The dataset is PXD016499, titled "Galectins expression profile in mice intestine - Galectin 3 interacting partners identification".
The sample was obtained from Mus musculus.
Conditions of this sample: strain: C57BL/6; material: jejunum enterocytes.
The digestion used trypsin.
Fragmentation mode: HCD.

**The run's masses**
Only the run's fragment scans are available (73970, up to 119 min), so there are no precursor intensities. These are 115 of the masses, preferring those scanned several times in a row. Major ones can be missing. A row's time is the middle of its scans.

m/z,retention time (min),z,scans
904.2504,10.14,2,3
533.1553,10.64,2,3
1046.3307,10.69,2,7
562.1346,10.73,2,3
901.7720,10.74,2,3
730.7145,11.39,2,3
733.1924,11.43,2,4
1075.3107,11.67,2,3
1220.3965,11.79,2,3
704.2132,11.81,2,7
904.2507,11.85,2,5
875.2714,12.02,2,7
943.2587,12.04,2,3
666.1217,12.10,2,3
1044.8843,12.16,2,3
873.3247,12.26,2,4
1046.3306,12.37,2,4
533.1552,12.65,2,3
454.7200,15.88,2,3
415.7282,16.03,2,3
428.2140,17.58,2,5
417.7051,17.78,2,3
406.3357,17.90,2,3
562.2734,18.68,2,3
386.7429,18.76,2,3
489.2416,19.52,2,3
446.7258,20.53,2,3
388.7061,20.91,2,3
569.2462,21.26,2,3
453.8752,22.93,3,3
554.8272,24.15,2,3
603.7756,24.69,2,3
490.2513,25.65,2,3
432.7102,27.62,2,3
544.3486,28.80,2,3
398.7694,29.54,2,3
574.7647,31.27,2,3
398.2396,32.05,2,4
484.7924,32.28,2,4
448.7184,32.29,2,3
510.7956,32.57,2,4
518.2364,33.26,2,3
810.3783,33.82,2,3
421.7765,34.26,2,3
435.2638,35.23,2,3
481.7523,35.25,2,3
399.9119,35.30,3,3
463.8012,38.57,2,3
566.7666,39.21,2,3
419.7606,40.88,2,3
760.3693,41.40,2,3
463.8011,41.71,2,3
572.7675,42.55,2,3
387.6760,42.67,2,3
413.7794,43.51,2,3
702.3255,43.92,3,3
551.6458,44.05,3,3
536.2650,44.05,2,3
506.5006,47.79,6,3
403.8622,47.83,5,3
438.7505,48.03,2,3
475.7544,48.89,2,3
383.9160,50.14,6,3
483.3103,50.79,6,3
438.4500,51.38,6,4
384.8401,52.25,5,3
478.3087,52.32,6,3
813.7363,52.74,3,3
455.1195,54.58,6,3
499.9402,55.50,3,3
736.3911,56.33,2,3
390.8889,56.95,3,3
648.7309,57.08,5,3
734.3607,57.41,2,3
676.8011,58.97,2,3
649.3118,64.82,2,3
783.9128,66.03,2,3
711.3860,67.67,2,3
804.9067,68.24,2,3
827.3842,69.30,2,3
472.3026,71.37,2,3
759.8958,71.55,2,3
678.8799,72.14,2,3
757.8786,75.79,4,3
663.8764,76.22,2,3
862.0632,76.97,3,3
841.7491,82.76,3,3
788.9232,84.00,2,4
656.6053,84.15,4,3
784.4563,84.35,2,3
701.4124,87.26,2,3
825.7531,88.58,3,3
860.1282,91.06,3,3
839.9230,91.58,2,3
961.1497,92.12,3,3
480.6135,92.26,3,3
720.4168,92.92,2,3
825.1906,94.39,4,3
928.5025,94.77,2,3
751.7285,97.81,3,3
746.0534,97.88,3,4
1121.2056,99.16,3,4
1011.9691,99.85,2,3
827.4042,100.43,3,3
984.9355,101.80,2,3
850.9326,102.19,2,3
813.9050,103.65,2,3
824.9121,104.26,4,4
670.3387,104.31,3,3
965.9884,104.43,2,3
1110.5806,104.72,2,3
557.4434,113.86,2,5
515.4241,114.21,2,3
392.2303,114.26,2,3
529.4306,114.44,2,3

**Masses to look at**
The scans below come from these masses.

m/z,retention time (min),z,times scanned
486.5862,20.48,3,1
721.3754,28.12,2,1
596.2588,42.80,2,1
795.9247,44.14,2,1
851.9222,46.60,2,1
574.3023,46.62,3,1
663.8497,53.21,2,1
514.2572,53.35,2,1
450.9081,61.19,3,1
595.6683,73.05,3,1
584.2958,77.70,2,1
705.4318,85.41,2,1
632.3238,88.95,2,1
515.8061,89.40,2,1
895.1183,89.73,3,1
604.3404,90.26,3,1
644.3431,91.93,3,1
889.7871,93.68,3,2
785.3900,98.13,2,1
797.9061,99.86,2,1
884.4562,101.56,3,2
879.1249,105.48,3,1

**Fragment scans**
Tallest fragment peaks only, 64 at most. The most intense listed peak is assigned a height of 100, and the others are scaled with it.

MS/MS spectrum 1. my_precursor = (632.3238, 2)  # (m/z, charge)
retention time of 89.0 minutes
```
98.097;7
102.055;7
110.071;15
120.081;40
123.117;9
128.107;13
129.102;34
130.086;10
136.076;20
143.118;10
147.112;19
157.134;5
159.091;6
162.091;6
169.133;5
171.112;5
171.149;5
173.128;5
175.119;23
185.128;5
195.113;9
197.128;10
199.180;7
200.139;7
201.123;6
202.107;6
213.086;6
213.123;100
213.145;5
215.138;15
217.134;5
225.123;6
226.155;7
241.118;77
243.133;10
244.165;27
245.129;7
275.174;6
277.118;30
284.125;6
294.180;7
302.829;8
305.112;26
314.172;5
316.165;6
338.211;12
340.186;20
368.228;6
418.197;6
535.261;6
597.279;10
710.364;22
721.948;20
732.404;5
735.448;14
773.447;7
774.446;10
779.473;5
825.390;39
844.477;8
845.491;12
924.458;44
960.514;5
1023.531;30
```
Annotation: y1 +R = 175.119, y4 +VC[Carbamidomethyl]Y = 597.279, y5 +L = 710.364, y6 +D = 825.390, y7 +V = 924.458, y8 +V = 1023.531, b2 +[Delta:H(2)C(2)]-DV = 241.118, b3 +V = 340.186, a2 = 213.123, internal VVD = 314.172, imm(Y) = 136.076
Putative peptide: [Delta:H(2)C(2)]-DVVVDLVC[Carbamidomethyl]YR 80%

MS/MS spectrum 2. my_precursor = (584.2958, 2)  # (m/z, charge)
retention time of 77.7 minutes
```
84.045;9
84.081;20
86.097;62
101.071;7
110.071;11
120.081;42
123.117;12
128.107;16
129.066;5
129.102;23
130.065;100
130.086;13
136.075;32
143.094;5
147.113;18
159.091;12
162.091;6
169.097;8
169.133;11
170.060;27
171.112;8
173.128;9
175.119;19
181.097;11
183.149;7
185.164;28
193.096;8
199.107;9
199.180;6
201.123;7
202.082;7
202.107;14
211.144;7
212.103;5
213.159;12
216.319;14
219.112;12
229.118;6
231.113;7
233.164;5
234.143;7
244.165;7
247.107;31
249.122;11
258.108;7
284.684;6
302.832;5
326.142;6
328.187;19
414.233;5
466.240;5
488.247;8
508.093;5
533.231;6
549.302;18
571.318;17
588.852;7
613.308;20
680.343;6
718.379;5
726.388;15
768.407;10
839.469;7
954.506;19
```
Annotation: y1 +K = 147.113, y2 +S = 234.143, y5 +PAF = 549.302, y6 +M = 680.343, b2 +[Delta:H(2)C(2)]-YG = 247.107, b4 +IQ = 488.247, y1-18 = 129.102, y1-17 = 130.086, a1 = 162.091, a2 = 219.112, imm(Q-17) = 84.045, imm(K-17) = 84.081, imm(L/I) = 86.097, imm(Q) = 101.071, imm(F) = 120.081, imm(Y) = 136.075
Putative peptide: [Delta:H(2)C(2)]-YGIQMPAFSK 60%

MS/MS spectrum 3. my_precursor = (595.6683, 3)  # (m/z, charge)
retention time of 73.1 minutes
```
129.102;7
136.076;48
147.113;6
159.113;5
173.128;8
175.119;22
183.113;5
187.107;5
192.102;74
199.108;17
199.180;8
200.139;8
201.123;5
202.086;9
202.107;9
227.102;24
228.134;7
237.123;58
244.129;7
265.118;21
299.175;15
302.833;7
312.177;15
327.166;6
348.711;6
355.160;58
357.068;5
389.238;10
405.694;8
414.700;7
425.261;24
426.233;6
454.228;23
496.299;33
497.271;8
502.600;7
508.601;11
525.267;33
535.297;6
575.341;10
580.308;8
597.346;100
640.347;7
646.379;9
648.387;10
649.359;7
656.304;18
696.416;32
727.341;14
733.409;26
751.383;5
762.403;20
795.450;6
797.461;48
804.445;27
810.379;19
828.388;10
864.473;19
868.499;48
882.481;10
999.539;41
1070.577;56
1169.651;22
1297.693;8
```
Annotation: y1 +K = 147.113, y3 +IE = 389.238, y5 +SV = 575.341, y6 +A = 646.379, y7 +S = 733.409, y8 +A = 804.445, b2 +IN = 228.134, b5 +IHG = 535.297, b6 +I = 648.387, b7 +F = 795.450, b8 +S = 882.481, b13 = 1297.693, y1-18 = 129.102, b8-18 = 864.473, b13-18(2+) = 640.347, a2 = 200.139
Putative peptide: INIHGIFSVASASVIEK 90%
Looks chimeric with: YTPEQVAMATVTALHR (3+, m/z 596.64): y1 = 175.119, b2 = 265.118, y2 = 312.177, y3 = 425.261, y4 = 496.299, y5 = 597.346, y6 = 696.416, y7 = 797.461, y8 = 868.499, y9 = 999.539, y10 = 1070.577, y11 = 1169.651

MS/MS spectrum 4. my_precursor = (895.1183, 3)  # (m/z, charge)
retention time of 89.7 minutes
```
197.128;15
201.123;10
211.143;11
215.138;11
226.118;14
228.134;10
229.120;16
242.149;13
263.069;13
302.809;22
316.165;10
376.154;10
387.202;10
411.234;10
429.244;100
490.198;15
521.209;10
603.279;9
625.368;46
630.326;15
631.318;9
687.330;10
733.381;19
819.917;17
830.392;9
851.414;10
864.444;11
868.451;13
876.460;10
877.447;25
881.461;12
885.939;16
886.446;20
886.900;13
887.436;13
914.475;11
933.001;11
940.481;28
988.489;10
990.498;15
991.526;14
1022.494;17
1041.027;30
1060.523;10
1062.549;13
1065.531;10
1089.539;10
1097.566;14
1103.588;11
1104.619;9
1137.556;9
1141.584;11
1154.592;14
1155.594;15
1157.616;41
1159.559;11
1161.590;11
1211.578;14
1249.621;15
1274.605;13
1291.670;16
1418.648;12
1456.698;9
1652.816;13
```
Annotation: y4 = 429.244, y6 +PV = 625.368, y8 +PW[Dioxidation] = 940.481, y14(2+) = 819.917, y15(2+) +L = 876.460, y16(2+) +L = 933.001, y17(2+) +D = 990.498, y18(2+) +T = 1041.027, y19(2+) +L = 1097.566, y20(2+) +N = 1154.592, b2 +ID = 229.120, b3 +M[Oxidation] = 376.154, b4 +N = 490.198, b5 +L = 603.279, y4-18 = 411.234, a2 = 201.123
Putative peptide: IDM[Oxidation]NLTDLLGELQRDPW[Dioxidation]PVPQGK 85%

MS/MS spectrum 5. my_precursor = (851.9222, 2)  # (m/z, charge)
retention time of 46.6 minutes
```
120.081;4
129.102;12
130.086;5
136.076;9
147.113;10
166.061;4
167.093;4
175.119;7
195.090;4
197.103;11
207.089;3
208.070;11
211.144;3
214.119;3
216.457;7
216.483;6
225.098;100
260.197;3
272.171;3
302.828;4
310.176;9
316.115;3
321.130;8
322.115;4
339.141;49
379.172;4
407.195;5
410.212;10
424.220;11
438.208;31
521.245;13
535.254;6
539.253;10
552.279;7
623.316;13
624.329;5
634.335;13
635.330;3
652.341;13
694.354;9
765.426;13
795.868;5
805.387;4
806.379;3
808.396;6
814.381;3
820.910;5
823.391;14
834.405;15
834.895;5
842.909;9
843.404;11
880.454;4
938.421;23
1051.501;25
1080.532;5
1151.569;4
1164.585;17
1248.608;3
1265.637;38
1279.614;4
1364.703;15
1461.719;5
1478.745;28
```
Annotation: y1 +K = 147.113, y2 +Y = 310.176, y3 +N = 424.220, y4 +Q = 552.279, y5 +A = 623.316, y6 +A = 694.354, y7 +E = 823.391, y8 +D = 938.421, y9 +I = 1051.501, y10 +L = 1164.585, y11 +T = 1265.637, y12 +V = 1364.703, y13 +N = 1478.745, y14(2+) +H = 808.396, b2 +SH = 225.098, b3 +N = 339.141, b4 +V = 438.208, b5 +T = 539.253, b6 +L = 652.341, b7 +I = 765.426, b8 +D = 880.454, b10 +EA = 1080.532, b11 +A = 1151.569, b12 +Q = 1279.614, y1-18 = 129.102, y1-17 = 130.086, y3-17 = 407.195, y4-17 = 535.254, y7-18 = 805.387, y11-17 = 1248.608, y13-17 = 1461.719, b2-18 = 207.089, b3-18 = 321.130, b3-17 = 322.115, b5-18 = 521.245, b6-18 = 634.335, a2 = 197.103, a4 = 410.212, parent-18(2+) = 842.909, parent-17(2+) = 843.404, internal NV = 214.119, internal DEA = 316.115, imm(Y) = 136.076
Putative peptide: SHNVTLIDEAAQNYK 99%

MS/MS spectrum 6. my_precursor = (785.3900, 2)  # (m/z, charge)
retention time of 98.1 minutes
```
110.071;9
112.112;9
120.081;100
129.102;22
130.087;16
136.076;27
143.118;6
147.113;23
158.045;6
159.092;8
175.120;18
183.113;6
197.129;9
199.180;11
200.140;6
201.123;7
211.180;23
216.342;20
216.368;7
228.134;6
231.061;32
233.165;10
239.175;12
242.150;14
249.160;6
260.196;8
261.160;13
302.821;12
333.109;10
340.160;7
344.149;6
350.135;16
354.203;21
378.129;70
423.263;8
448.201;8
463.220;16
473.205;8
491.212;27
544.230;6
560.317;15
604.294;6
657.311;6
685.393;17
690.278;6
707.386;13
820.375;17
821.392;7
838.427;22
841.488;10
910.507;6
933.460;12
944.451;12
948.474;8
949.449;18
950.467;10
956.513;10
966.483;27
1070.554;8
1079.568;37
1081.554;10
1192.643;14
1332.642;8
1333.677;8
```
Annotation: y1 +K = 147.113, y2 +I = 260.196, y3 +Y = 423.263, y4 +H = 560.317, y5 +F = 707.386, y6 +M = 838.427, y7 +Q = 966.483, y8 +I = 1079.568, y9 +L = 1192.643, b2 +N[Deamidated]D = 231.061, b3 +F = 378.129, b4 +L = 491.212, b5 +I = 604.294, y1-18 = 129.102, y1-17 = 130.087, y6-17 = 821.392, y7-17 = 949.449, b4-18 = 473.205, a3 = 350.135, a4 = 463.220, internal FL-28 = 233.165, internal IQ = 242.150, internal FL = 261.160, internal FHY = 448.201, internal QMFH = 544.230, imm(H) = 110.071, imm(F) = 120.081, imm(Y) = 136.076
Putative peptide: N[Deamidated]DFLIQMFHYIK 98%

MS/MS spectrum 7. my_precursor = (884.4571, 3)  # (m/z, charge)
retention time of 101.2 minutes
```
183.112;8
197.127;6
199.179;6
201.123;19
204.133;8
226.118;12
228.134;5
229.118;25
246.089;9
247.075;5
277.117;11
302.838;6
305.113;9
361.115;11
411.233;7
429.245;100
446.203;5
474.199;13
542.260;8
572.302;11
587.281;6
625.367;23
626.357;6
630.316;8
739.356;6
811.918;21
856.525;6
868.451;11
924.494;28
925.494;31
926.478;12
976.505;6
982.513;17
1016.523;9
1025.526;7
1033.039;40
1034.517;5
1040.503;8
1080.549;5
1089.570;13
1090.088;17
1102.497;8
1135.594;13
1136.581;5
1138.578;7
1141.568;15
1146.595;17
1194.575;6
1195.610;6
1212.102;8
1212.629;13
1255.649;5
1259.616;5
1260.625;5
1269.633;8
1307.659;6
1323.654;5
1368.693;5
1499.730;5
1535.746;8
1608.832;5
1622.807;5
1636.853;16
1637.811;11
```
Against scan 4, the neutral mass is about 31.98 Da lighter. Recurring here: scan 4's b2, y4 and y6.
Annotation: y2 +GK = 204.133, y4 +PQ = 429.245, y6 +PV = 625.367, y8 +PW[Oxidation] = 924.494, y10 +RD = 1195.610, y11 +Q = 1323.654, y14 +GEL = 1622.807, y14(2+) = 811.918, y15(2+) +L = 868.451, y17(2+) +DL = 982.513, y18(2+) +T = 1033.039, y19(2+) +L = 1089.570, y20(2+) +N = 1146.595, y21(2+) +M = 1212.102, y22(2+) +D = 1269.633, b2 +ID = 229.118, b4 +MN = 474.199, b5 +L = 587.281, y4-18 = 411.233, y19-18(2+) = 1080.549, y22-18(2+) = 1260.625, a2 = 201.123, a4 = 446.203, internal PV = 197.127, internal PQ = 226.118, internal NL = 228.134, internal MN = 246.089, internal DM = 247.075, internal DMN = 361.115, y8 13C = 925.494
Putative peptide: IDMNLTDLLGELQRDPW[Oxidation]PVPQGK 65% or IDMNLTDLLGELQRDP[Oxidation]WPVPQGK 10%
Positional isomers that this scan does not fully resolve.

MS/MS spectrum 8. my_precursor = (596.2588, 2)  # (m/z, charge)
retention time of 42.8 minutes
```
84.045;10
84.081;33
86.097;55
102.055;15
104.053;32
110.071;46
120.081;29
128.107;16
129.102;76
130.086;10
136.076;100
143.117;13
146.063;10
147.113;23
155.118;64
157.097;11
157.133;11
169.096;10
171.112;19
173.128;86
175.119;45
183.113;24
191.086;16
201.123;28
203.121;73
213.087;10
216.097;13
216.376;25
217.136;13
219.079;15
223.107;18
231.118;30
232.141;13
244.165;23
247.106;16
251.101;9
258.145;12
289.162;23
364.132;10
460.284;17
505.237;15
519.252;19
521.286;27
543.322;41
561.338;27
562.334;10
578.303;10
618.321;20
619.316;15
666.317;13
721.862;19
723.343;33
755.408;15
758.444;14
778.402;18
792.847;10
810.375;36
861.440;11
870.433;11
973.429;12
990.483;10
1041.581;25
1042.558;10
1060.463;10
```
Annotation: y1 +R = 175.119, y2 +G = 232.141, y5 +SAE = 519.252, y6 +F = 666.317, y7 +G = 723.343, y8 +S = 810.375, y9 +Y = 973.429, y10 +S = 1060.463, b2 +MS = 219.079, b3-18 = 364.132, a2 = 191.086, imm(E-18) = 84.045, imm(E) = 102.055, imm(M) = 104.053, imm(F) = 120.081, imm(Y) = 136.076
Putative peptide: MSYSGFSAEGR 99%

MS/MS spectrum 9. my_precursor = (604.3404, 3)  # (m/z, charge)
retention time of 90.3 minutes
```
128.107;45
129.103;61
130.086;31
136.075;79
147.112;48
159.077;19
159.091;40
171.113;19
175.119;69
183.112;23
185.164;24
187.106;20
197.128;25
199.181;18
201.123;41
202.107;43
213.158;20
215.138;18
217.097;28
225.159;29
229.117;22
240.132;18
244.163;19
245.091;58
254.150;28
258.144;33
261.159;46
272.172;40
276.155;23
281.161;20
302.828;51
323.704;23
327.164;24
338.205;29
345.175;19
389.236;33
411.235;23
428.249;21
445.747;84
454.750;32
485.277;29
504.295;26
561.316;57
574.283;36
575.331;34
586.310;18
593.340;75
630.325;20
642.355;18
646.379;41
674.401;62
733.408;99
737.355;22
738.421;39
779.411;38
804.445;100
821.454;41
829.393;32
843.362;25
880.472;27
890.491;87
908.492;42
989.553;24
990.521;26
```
Relative to scan 3, the neutral mass is about 26.02 Da heavier. Recurring here: scan 3's y1, y3, y5, y6, y7 and y8. Shifted by that mass: scan 3's b2 to 254.150, b5 to 561.316, b6 to 674.401, b7 to 821.454, b8 to 908.492.
Annotation: y1 +K = 147.112, y2 +E = 276.155, y3 +I = 389.236, y5 +SV = 575.331, y6 +A = 646.379, y7 +S = 733.408, y8 +A = 804.445, b2 +[Delta:H(2)C(2)]-IN = 254.150, b4 +IH = 504.295, b5 +G = 561.316, b5(2+) = 281.161, b6 +I = 674.401, b7 +F = 821.454, b7(2+) = 411.235, b8 +S = 908.492, b8(2+) = 454.750, y1-18 = 129.103, y1-17 = 130.086, y2-18 = 258.144, b8-18 = 890.491, b8-18(2+) = 445.747, b9-18 = 989.553, b9-17 = 990.521, internal AS = 159.077, internal GI = 171.113, internal VI-28 = 185.164, internal SV = 187.106, internal VI = 213.158, internal IF = 261.159, internal SVAS = 345.175
Putative peptide: [Delta:H(2)C(2)]-INIHGIFSVASASVIEK 85%

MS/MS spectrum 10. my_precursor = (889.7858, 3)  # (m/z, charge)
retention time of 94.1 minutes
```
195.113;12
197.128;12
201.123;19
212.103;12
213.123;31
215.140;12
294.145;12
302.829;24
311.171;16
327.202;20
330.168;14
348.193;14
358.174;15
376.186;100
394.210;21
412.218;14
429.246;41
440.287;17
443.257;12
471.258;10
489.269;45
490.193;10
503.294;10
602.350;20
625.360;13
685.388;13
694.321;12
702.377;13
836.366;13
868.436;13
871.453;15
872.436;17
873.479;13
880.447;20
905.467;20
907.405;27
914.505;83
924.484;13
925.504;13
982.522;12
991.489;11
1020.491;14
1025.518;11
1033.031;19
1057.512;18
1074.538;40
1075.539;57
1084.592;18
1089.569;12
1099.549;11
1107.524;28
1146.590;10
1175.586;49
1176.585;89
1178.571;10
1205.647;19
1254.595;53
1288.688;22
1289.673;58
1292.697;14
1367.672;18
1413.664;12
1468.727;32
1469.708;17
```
Annotation: y4 = 429.246, y6 +PV = 625.360, y8 +PW[Oxidation] = 924.484, y15(2+) = 868.436, y17(2+) +DL = 982.522, y18(2+) +T = 1033.031, y19(2+) +L = 1089.569, y20(2+) +N = 1146.590, b4 = 490.193, b15(2+) = 872.436, y4-17 = 412.218, y10-17 = 1178.571, a2 = 201.123
Putative peptide: IDM[Oxidation]NLTDLLGELQRDPW[Oxidation]PVPQGK 35% or IDM[Oxidation]NLTDLLGELQRDP[Oxidation]WPVPQGK 5%
Positional isomers that this scan does not fully resolve.

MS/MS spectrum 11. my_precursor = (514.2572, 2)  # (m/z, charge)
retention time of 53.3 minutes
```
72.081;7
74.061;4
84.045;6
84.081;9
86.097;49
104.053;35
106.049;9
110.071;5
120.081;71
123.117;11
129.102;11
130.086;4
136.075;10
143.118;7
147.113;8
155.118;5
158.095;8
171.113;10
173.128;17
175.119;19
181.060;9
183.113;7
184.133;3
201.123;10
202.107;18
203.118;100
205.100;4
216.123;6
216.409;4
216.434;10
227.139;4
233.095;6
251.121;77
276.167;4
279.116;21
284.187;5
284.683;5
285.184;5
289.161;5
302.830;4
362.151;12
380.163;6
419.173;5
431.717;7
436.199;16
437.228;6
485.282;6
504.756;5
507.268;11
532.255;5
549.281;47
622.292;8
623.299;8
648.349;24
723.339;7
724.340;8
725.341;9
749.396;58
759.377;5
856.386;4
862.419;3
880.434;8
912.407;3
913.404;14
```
Annotation: y1 +R = 175.119, y2 +T = 276.167, y3 +C[Carbamidomethyl] = 436.199, y4 +L = 549.281, y5 +V = 648.349, y6 +T = 749.396, y7 +M = 880.434, b2 +FM = 279.116, b3 +T = 380.163, y3-17 = 419.173, y4-17 = 532.255, y7-18 = 862.419, y7-18(2+) = 431.717, b3-18 = 362.151, a2 = 251.121, internal TV-28 = 173.128, internal TV-18 = 183.113, internal TV = 201.123, internal MT-28 = 205.100, internal MT = 233.095, imm(V) = 72.081, imm(T) = 74.061, imm(L/I) = 86.097, imm(M) = 104.053, imm(F) = 120.081
Putative peptide: FMTVLC[Carbamidomethyl]TR 99%
Looks chimeric with: LGMTDAFGGR (2+, m/z 512.75): b2 = 171.113, y3 = 289.161, y5 = 507.268, y6 = 622.292, y7 = 723.339

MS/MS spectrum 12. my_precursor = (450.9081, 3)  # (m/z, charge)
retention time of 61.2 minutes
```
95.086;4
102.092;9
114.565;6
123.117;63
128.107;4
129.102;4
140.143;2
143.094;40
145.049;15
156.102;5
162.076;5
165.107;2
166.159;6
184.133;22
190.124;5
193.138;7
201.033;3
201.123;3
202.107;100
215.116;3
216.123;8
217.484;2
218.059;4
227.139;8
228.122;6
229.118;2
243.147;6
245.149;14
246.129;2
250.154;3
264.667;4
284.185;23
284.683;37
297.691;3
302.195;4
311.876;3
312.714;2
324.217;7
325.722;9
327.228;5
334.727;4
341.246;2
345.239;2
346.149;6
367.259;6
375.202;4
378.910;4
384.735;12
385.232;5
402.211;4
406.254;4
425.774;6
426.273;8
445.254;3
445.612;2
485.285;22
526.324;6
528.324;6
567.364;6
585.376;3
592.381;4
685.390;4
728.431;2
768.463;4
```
Annotation: y5 = 592.381, b2 +GC[Carbamidomethyl] = 218.059, y1-18 = 129.102
Putative peptide: GC[Carbamidomethyl]VEEALGFLKK 60%

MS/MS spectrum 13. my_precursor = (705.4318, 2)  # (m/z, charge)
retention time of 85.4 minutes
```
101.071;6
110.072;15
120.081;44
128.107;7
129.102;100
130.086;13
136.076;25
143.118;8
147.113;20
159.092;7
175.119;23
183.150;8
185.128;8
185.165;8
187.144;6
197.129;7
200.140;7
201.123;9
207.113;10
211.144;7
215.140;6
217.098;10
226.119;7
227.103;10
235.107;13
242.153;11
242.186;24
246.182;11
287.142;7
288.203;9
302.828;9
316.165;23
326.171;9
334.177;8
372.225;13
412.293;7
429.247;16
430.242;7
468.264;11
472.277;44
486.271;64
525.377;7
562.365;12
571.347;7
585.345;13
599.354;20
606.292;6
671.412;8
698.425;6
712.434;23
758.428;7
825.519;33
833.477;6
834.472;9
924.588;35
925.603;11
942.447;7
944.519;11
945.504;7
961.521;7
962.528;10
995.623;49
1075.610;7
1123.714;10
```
Annotation: y1 +K = 147.113, y3 +PQ = 372.225, y4 +G = 429.247, y6 +IG = 599.354, y7 +L = 712.434, y8 +I = 825.519, y10 +AV = 995.623, y11 +K = 1123.714, y11(2+) = 562.365, b2 +[Acetyl]-ML = 287.142, b4 +KA = 486.271, b5 +V = 585.345, b6 +I = 698.425, b8 +LI = 924.588, y1-18 = 129.102, y1-17 = 130.086, b4-18 = 468.264, internal LKAV = 412.293, imm(Q) = 101.071
Putative peptide: [Acetyl]-MLKAVILIGGPQK 99%
Looks chimeric with: FSVLQYVVPEVK (2+, m/z 704.40): b2 = 235.107, y2 = 246.182, b3 = 334.177, y4 = 472.277, y5 = 571.347, y7 = 833.477

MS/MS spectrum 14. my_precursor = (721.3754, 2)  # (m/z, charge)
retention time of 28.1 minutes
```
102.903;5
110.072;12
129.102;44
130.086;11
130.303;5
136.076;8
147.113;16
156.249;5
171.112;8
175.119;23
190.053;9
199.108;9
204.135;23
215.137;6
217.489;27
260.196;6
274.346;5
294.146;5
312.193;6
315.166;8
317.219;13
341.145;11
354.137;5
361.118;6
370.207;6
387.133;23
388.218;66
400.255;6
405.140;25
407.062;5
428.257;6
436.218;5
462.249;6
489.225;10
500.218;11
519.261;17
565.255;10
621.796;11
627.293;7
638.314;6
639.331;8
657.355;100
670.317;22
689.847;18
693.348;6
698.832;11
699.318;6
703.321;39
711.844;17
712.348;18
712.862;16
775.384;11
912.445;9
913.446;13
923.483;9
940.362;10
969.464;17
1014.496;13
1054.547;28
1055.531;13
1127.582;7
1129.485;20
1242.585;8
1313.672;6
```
Annotation: y1 +K = 147.113, y2 +G = 204.135, y4 +PS = 388.218, y5 +M = 519.261, y9 = 913.446, y10 +T = 1014.496, y11 +I = 1127.582, y13 +GE = 1313.672, b3 +KGE = 315.166, b4 +I = 428.257, b9 = 923.483, b9(2+) = 462.249, b10 +M = 1054.547, y1-18 = 129.102, y1-17 = 130.086, y4-18 = 370.207, y6-18 = 638.314, b13-18(2+) = 639.331, a4 = 400.255, parent-17(2+) = 712.862, imm(H) = 110.072
Putative peptide: KGEITGTVHMPSGK 99%
Looks chimeric with: TPLC[Carbamidomethyl]GHC[Carbamidomethyl]NNVIR (2+, m/z 720.85): y1 = 175.119, b2 = 199.108, b3 = 312.193, y6 = 775.384, y7 = 912.445, y8 = 969.464, y10 = 1242.585

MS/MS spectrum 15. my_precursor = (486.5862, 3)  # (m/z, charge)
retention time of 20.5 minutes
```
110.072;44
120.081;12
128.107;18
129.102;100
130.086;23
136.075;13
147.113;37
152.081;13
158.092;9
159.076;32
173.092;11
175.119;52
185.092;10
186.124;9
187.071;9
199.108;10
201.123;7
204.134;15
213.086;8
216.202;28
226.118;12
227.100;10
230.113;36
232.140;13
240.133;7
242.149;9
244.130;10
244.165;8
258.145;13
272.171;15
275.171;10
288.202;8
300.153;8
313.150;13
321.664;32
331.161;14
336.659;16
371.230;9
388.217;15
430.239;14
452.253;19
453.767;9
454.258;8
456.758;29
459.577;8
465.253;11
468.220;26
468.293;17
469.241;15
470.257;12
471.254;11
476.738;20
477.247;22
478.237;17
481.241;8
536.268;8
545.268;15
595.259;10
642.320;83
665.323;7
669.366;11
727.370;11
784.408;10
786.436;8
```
Relative to scan 14, the neutral mass is about 16.00 Da heavier. Recurring here: scan 14's y1, y2 and y4.
Annotation: y1 +K = 147.113, y2 +G = 204.134, y4 +PS = 388.217, y6(2+) +HM[Oxidation] = 336.659, y13(2+) = 665.323, b2 +KG = 186.124, b8 = 786.436, y1-18 = 129.102, y1-17 = 130.086, y5-64 = 471.254, b7-18 = 669.366, parent-64(3+) = 465.253, imm(H) = 110.072
Putative peptide: KGEITGTVHM[Oxidation]PSGK 90%

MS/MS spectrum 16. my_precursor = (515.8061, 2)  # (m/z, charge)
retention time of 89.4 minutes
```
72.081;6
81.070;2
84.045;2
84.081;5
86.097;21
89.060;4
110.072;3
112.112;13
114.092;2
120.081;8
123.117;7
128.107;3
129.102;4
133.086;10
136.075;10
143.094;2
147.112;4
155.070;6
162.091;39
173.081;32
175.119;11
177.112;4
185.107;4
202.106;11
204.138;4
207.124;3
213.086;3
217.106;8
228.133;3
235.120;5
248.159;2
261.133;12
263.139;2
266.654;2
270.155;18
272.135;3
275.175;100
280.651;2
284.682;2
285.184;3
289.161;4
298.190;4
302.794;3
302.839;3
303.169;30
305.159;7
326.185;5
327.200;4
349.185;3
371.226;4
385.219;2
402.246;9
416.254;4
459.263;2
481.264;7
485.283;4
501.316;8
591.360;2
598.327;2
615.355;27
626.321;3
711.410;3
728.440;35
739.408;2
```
Annotation: y1 +R = 175.119, y2 +N = 289.161, y3 +L = 402.246, y4 +V = 501.316, y5 +N = 615.355, y6 +L = 728.440, b2 +[Delta:H(2)C(2)]-LY = 303.169, b3 +L = 416.254, y2-17 = 272.135, y3-17 = 385.219, y5-17 = 598.327, y6-17 = 711.410, a1 = 112.112, a2 = 275.175, internal LN = 228.133, internal LNV = 327.200, imm(V) = 72.081, imm(L/I) = 86.097, imm(Y) = 136.075
Putative peptide: [Delta:H(2)C(2)]-LYLNVLNR 75%

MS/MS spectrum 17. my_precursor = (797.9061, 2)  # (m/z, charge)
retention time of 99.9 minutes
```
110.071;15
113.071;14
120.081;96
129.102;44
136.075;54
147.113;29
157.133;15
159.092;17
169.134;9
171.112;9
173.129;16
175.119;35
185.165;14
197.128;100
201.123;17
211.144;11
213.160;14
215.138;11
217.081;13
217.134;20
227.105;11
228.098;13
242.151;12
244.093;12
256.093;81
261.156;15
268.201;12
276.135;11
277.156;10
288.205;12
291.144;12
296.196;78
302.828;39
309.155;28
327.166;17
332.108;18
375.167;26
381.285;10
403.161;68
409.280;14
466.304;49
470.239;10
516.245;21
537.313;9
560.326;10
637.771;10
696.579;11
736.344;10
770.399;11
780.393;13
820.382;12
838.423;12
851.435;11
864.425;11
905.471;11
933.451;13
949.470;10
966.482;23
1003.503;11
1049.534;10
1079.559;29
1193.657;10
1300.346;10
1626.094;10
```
Against scan 6, this peptide measures about 25.03 Da heavier. Recurring here: that scan's y1, y4, y6, y7 and y8. Moved by the same mass: scan 6's b2 to 256.093, b3 to 403.161, b4 to 516.245.
Annotation: y1 +K = 147.113, y4 +HYI = 560.326, y6 +MF = 838.423, y7 +Q = 966.482, y8 +I = 1079.559, b2 +[Delta:H(2)C(2)]-ND = 256.093, b3 +F = 403.161, b4 +L = 516.245, y1-18 = 129.102, y7-17 = 949.470, a1 = 113.071, a2 = 228.098, a3 = 375.167, imm(H) = 110.071, imm(F) = 120.081, imm(Y) = 136.075
Putative peptide: [Delta:H(2)C(2)]-NDFLIQMFHYIK 85%

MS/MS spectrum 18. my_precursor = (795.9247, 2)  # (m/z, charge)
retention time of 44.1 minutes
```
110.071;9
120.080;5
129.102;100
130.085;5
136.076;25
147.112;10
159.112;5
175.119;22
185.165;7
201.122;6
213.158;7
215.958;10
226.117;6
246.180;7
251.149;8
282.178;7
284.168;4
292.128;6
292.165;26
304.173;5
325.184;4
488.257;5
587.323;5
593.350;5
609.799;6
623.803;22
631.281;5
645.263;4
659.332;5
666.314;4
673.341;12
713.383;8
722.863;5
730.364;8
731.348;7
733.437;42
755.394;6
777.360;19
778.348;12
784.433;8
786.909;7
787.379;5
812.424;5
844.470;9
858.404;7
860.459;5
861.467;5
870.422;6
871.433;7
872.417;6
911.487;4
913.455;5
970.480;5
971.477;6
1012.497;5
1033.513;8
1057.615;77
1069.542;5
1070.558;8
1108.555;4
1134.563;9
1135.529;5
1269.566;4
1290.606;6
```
Annotation: y1 +K = 147.112, y2 +V = 246.180, y7 = 733.437, y10 +PVQ = 1057.615, y11(2+) +K = 593.350, b5 = 631.281, b6 +V = 730.364, b7 +Q = 858.404, b9 +PG = 1012.497, b11(2+) +PH = 623.803, b12(2+) +V = 673.341, b13(2+) +V = 722.863, y1-18 = 129.102, y1-17 = 130.085, y8-17 = 844.470, parent-18(2+) = 786.909, internal PVQ = 325.184, internal PGPHV = 488.257, imm(H) = 110.071, imm(Y) = 136.076
Putative peptide: C[Pyro-carbamidomethyl]VYKPVQPGPHVVK 70%

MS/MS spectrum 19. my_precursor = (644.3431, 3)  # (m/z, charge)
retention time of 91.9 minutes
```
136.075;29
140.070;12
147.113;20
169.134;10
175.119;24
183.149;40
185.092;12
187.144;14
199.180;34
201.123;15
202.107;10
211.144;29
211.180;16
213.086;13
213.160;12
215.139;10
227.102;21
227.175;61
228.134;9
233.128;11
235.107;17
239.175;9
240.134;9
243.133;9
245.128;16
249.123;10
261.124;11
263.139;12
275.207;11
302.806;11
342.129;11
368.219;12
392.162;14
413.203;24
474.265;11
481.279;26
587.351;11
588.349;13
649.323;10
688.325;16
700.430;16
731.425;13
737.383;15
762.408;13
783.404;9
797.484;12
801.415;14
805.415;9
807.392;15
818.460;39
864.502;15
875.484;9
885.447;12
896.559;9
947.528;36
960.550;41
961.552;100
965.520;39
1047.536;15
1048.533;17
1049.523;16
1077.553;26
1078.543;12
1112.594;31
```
Annotation: y1 +K = 147.113, y2 +K = 275.207, y6 = 731.425, y7 +S = 818.460, y8 +F = 965.520, y9 +F = 1112.594, y8-18 = 947.528, y8-18(2+) = 474.265, b2-17 = 213.086, b3-17 = 342.129, b6-18 = 688.325, b7-18 = 801.415
Putative peptide: QTEVFTLFFSDVLEKK 90%

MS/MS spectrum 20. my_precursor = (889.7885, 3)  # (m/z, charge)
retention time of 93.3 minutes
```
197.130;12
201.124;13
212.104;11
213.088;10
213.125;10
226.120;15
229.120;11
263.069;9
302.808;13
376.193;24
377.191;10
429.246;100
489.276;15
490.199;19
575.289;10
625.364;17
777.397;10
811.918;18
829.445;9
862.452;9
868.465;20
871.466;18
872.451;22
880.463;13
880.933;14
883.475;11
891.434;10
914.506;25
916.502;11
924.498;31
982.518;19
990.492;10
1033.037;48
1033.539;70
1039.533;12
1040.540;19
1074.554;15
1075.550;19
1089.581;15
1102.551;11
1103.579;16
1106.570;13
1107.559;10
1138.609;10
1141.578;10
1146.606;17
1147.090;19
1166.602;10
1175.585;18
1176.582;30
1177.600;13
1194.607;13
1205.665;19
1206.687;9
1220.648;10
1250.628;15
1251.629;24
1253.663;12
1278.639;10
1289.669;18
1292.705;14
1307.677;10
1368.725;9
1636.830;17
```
Against scan 4, this peptide measures about 15.99 Da lighter. Recurring here: scan 4's b2, b4, y4 and y6. Moved by the same mass, divided by the ion's charge: scan 4's y8 to 924.498, y14(2+) to 811.918, y15(2+) to 868.465, y17(2+) to 982.518, y18(2+) to 1033.037.
Annotation: y4 = 429.246, y6 +PV = 625.364, y8 +PW[Oxidation] = 924.498, y9 +D = 1039.533, y14(2+) = 811.918, y15(2+) +L = 868.465, y17(2+) +DL = 982.518, y18(2+) +T = 1033.037, y19(2+) +L = 1089.581, y20(2+) +N = 1146.606, b2 +ID = 229.120, b4 +M[Oxidation]N = 490.199, b10 = 1102.551, y10-18 = 1177.600, y16-17(2+) = 916.502, a2 = 201.124, a10 = 1074.554, y18(2+) 13C = 1033.539, a10 13C = 1075.550
Putative peptide: IDM[Oxidation]NLTDLLGELQRDPW[Oxidation]PVPQGK 65% or IDM[Oxidation]NLTDLLGELQRDP[Oxidation]WPVPQGK 10%
Positional isomers that this scan does not fully resolve.

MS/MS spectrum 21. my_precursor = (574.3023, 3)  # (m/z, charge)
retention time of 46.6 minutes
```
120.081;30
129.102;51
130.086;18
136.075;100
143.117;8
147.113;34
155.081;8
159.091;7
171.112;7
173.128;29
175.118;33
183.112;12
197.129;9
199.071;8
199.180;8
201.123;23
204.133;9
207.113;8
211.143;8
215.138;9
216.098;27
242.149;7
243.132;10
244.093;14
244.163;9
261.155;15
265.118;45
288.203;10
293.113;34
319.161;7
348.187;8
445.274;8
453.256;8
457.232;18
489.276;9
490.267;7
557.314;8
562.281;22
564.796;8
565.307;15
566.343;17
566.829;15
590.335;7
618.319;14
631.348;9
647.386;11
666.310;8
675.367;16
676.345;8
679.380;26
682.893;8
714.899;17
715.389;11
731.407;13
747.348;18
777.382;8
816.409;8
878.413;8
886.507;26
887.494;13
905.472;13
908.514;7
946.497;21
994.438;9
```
Annotation: y1 +K = 147.113, y2 +N = 261.155, y3 +S = 348.187, y8 = 886.507, y12(2+) = 679.380, y12(3+) = 453.256, y13(2+) +A = 714.899, b2 +YE = 293.113, y1-18 = 129.102, y1-17 = 130.086, y13-64(2+) = 682.893, a2 = 265.118, imm(Y) = 136.075
Putative peptide: YEAPM[Oxidation]VKPLNTLSNK 90%

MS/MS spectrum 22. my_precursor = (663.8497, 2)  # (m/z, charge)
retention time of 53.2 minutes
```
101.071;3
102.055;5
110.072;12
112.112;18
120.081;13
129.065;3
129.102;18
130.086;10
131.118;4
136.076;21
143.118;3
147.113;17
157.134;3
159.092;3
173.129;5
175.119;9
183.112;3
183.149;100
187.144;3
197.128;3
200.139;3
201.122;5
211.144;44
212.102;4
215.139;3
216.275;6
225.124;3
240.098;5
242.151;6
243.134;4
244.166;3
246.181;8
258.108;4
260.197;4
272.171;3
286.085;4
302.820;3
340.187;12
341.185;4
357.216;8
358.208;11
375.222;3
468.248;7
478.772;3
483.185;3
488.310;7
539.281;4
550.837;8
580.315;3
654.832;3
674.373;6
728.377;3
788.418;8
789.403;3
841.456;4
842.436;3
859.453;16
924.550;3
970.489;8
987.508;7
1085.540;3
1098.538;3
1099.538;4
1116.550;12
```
Annotation: y1 +K = 147.113, y2 +V = 246.181, y3 +E = 375.222, y4 +L = 488.310, y6 +GE = 674.373, y7 +N = 788.418, y8 +A = 859.453, y9 +Q = 987.508, y10 +E = 1116.550, b2 +[Delta:H(2)C(2)]-AL = 211.144, b3 +E = 340.187, b4 +Q = 468.248, b5 +A = 539.281, y1-18 = 129.102, y1-17 = 130.086, y3-18 = 357.216, y8-18 = 841.456, y8-17 = 842.436, y9-17 = 970.489, y10-18 = 1098.538, y10-17 = 1099.538, a2 = 183.149, parent-18(2+) = 654.832, internal LE-28 = 215.139, internal LE-18 = 225.124, internal EQ-18 = 240.098, internal LE = 243.134, internal EQ = 258.108, imm(Q) = 101.071, imm(E) = 102.055
Putative peptide: [Delta:H(2)C(2)]-ALEQANGELEVK 80%

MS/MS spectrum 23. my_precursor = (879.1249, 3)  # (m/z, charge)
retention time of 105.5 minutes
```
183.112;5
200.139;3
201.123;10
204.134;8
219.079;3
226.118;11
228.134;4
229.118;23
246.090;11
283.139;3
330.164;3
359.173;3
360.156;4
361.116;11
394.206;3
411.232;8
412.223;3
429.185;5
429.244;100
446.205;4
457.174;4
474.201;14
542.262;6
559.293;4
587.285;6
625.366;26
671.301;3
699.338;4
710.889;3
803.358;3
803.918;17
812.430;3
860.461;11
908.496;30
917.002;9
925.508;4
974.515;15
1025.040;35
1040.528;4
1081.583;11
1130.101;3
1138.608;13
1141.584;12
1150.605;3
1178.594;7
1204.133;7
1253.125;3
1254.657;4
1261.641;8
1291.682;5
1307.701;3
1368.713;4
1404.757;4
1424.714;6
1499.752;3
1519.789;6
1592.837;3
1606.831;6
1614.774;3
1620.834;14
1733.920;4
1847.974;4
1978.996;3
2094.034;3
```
Against scan 4, the neutral mass is about 47.98 Da lighter. Shared peaks include that scan's b2, y4 and y6.
Annotation: y2 +GK = 204.134, y4 +PQ = 429.244, y6 +PV = 625.366, y8 +PW = 908.496, y12(2+) = 710.889, y14 +GE = 1606.831, y14(2+) = 803.918, y15(2+) +L = 860.461, y16(2+) +L = 917.002, y17(2+) +D = 974.515, y18(2+) +T = 1025.040, y19(2+) +L = 1081.583, y20(2+) +N = 1138.608, y21(2+) +M = 1204.133, y22(2+) +D = 1261.641, b2 +ID = 229.118, b3 +M = 360.156, b4 +N = 474.201, b5 +L = 587.285, b7 +TD = 803.358, y4-18 = 411.232, y4-17 = 412.223, y22-17(2+) = 1253.125, b4-17 = 457.174, b6-17 = 671.301, a2 = 201.123, a4 = 446.205, a5 = 559.293, internal NL-28 = 200.139, internal PQ = 226.118, internal NL = 228.134, internal MN = 246.090, internal PQG = 283.139, internal LTD = 330.164, internal MNL = 359.173, internal DMN = 361.116
Putative peptide: IDMNLTDLLGELQRDPWPVPQGK 99%

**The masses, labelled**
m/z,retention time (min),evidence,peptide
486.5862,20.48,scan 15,KGEITGTVHM[Oxidation]PSGK
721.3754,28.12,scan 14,KGEITGTVHMPSGK
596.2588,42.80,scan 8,MSYSGFSAEGR
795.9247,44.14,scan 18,C[Pyro-carbamidomethyl]VYKPVQPGPHVVK (uncertain)
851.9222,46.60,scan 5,SHNVTLIDEAAQNYK
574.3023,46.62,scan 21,YEAPM[Oxidation]VKPLNTLSNK
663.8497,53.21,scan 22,[Delta:H(2)C(2)]-ALEQANGELEVK (uncertain)
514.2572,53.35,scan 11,FMTVLC[Carbamidomethyl]TR
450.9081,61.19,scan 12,GC[Carbamidomethyl]VEEALGFLKK (uncertain)
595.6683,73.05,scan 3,INIHGIFSVASASVIEK
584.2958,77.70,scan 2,[Delta:H(2)C(2)]-YGIQMPAFSK (uncertain)
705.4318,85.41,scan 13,[Acetyl]-MLKAVILIGGPQK
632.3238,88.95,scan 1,[Delta:H(2)C(2)]-DVVVDLVC[Carbamidomethyl]YR (uncertain)
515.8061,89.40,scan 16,[Delta:H(2)C(2)]-LYLNVLNR (uncertain)
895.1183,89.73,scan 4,IDM[Oxidation]NLTDLLGELQRDPW[Dioxidation]PVPQGK
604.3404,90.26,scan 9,[Delta:H(2)C(2)]-INIHGIFSVASASVIEK
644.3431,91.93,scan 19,QTEVFTLFFSDVLEKK
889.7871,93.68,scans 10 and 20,IDM[Oxidation]NLTDLLGELQRDPW[Oxidation]PVPQGK (uncertain)
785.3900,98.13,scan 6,N[Deamidated]DFLIQMFHYIK
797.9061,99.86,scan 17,[Delta:H(2)C(2)]-NDFLIQMFHYIK
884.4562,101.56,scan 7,IDMNLTDLLGELQRDPW[Oxidation]PVPQGK (uncertain)
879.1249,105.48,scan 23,IDMNLTDLLGELQRDPWPVPQGK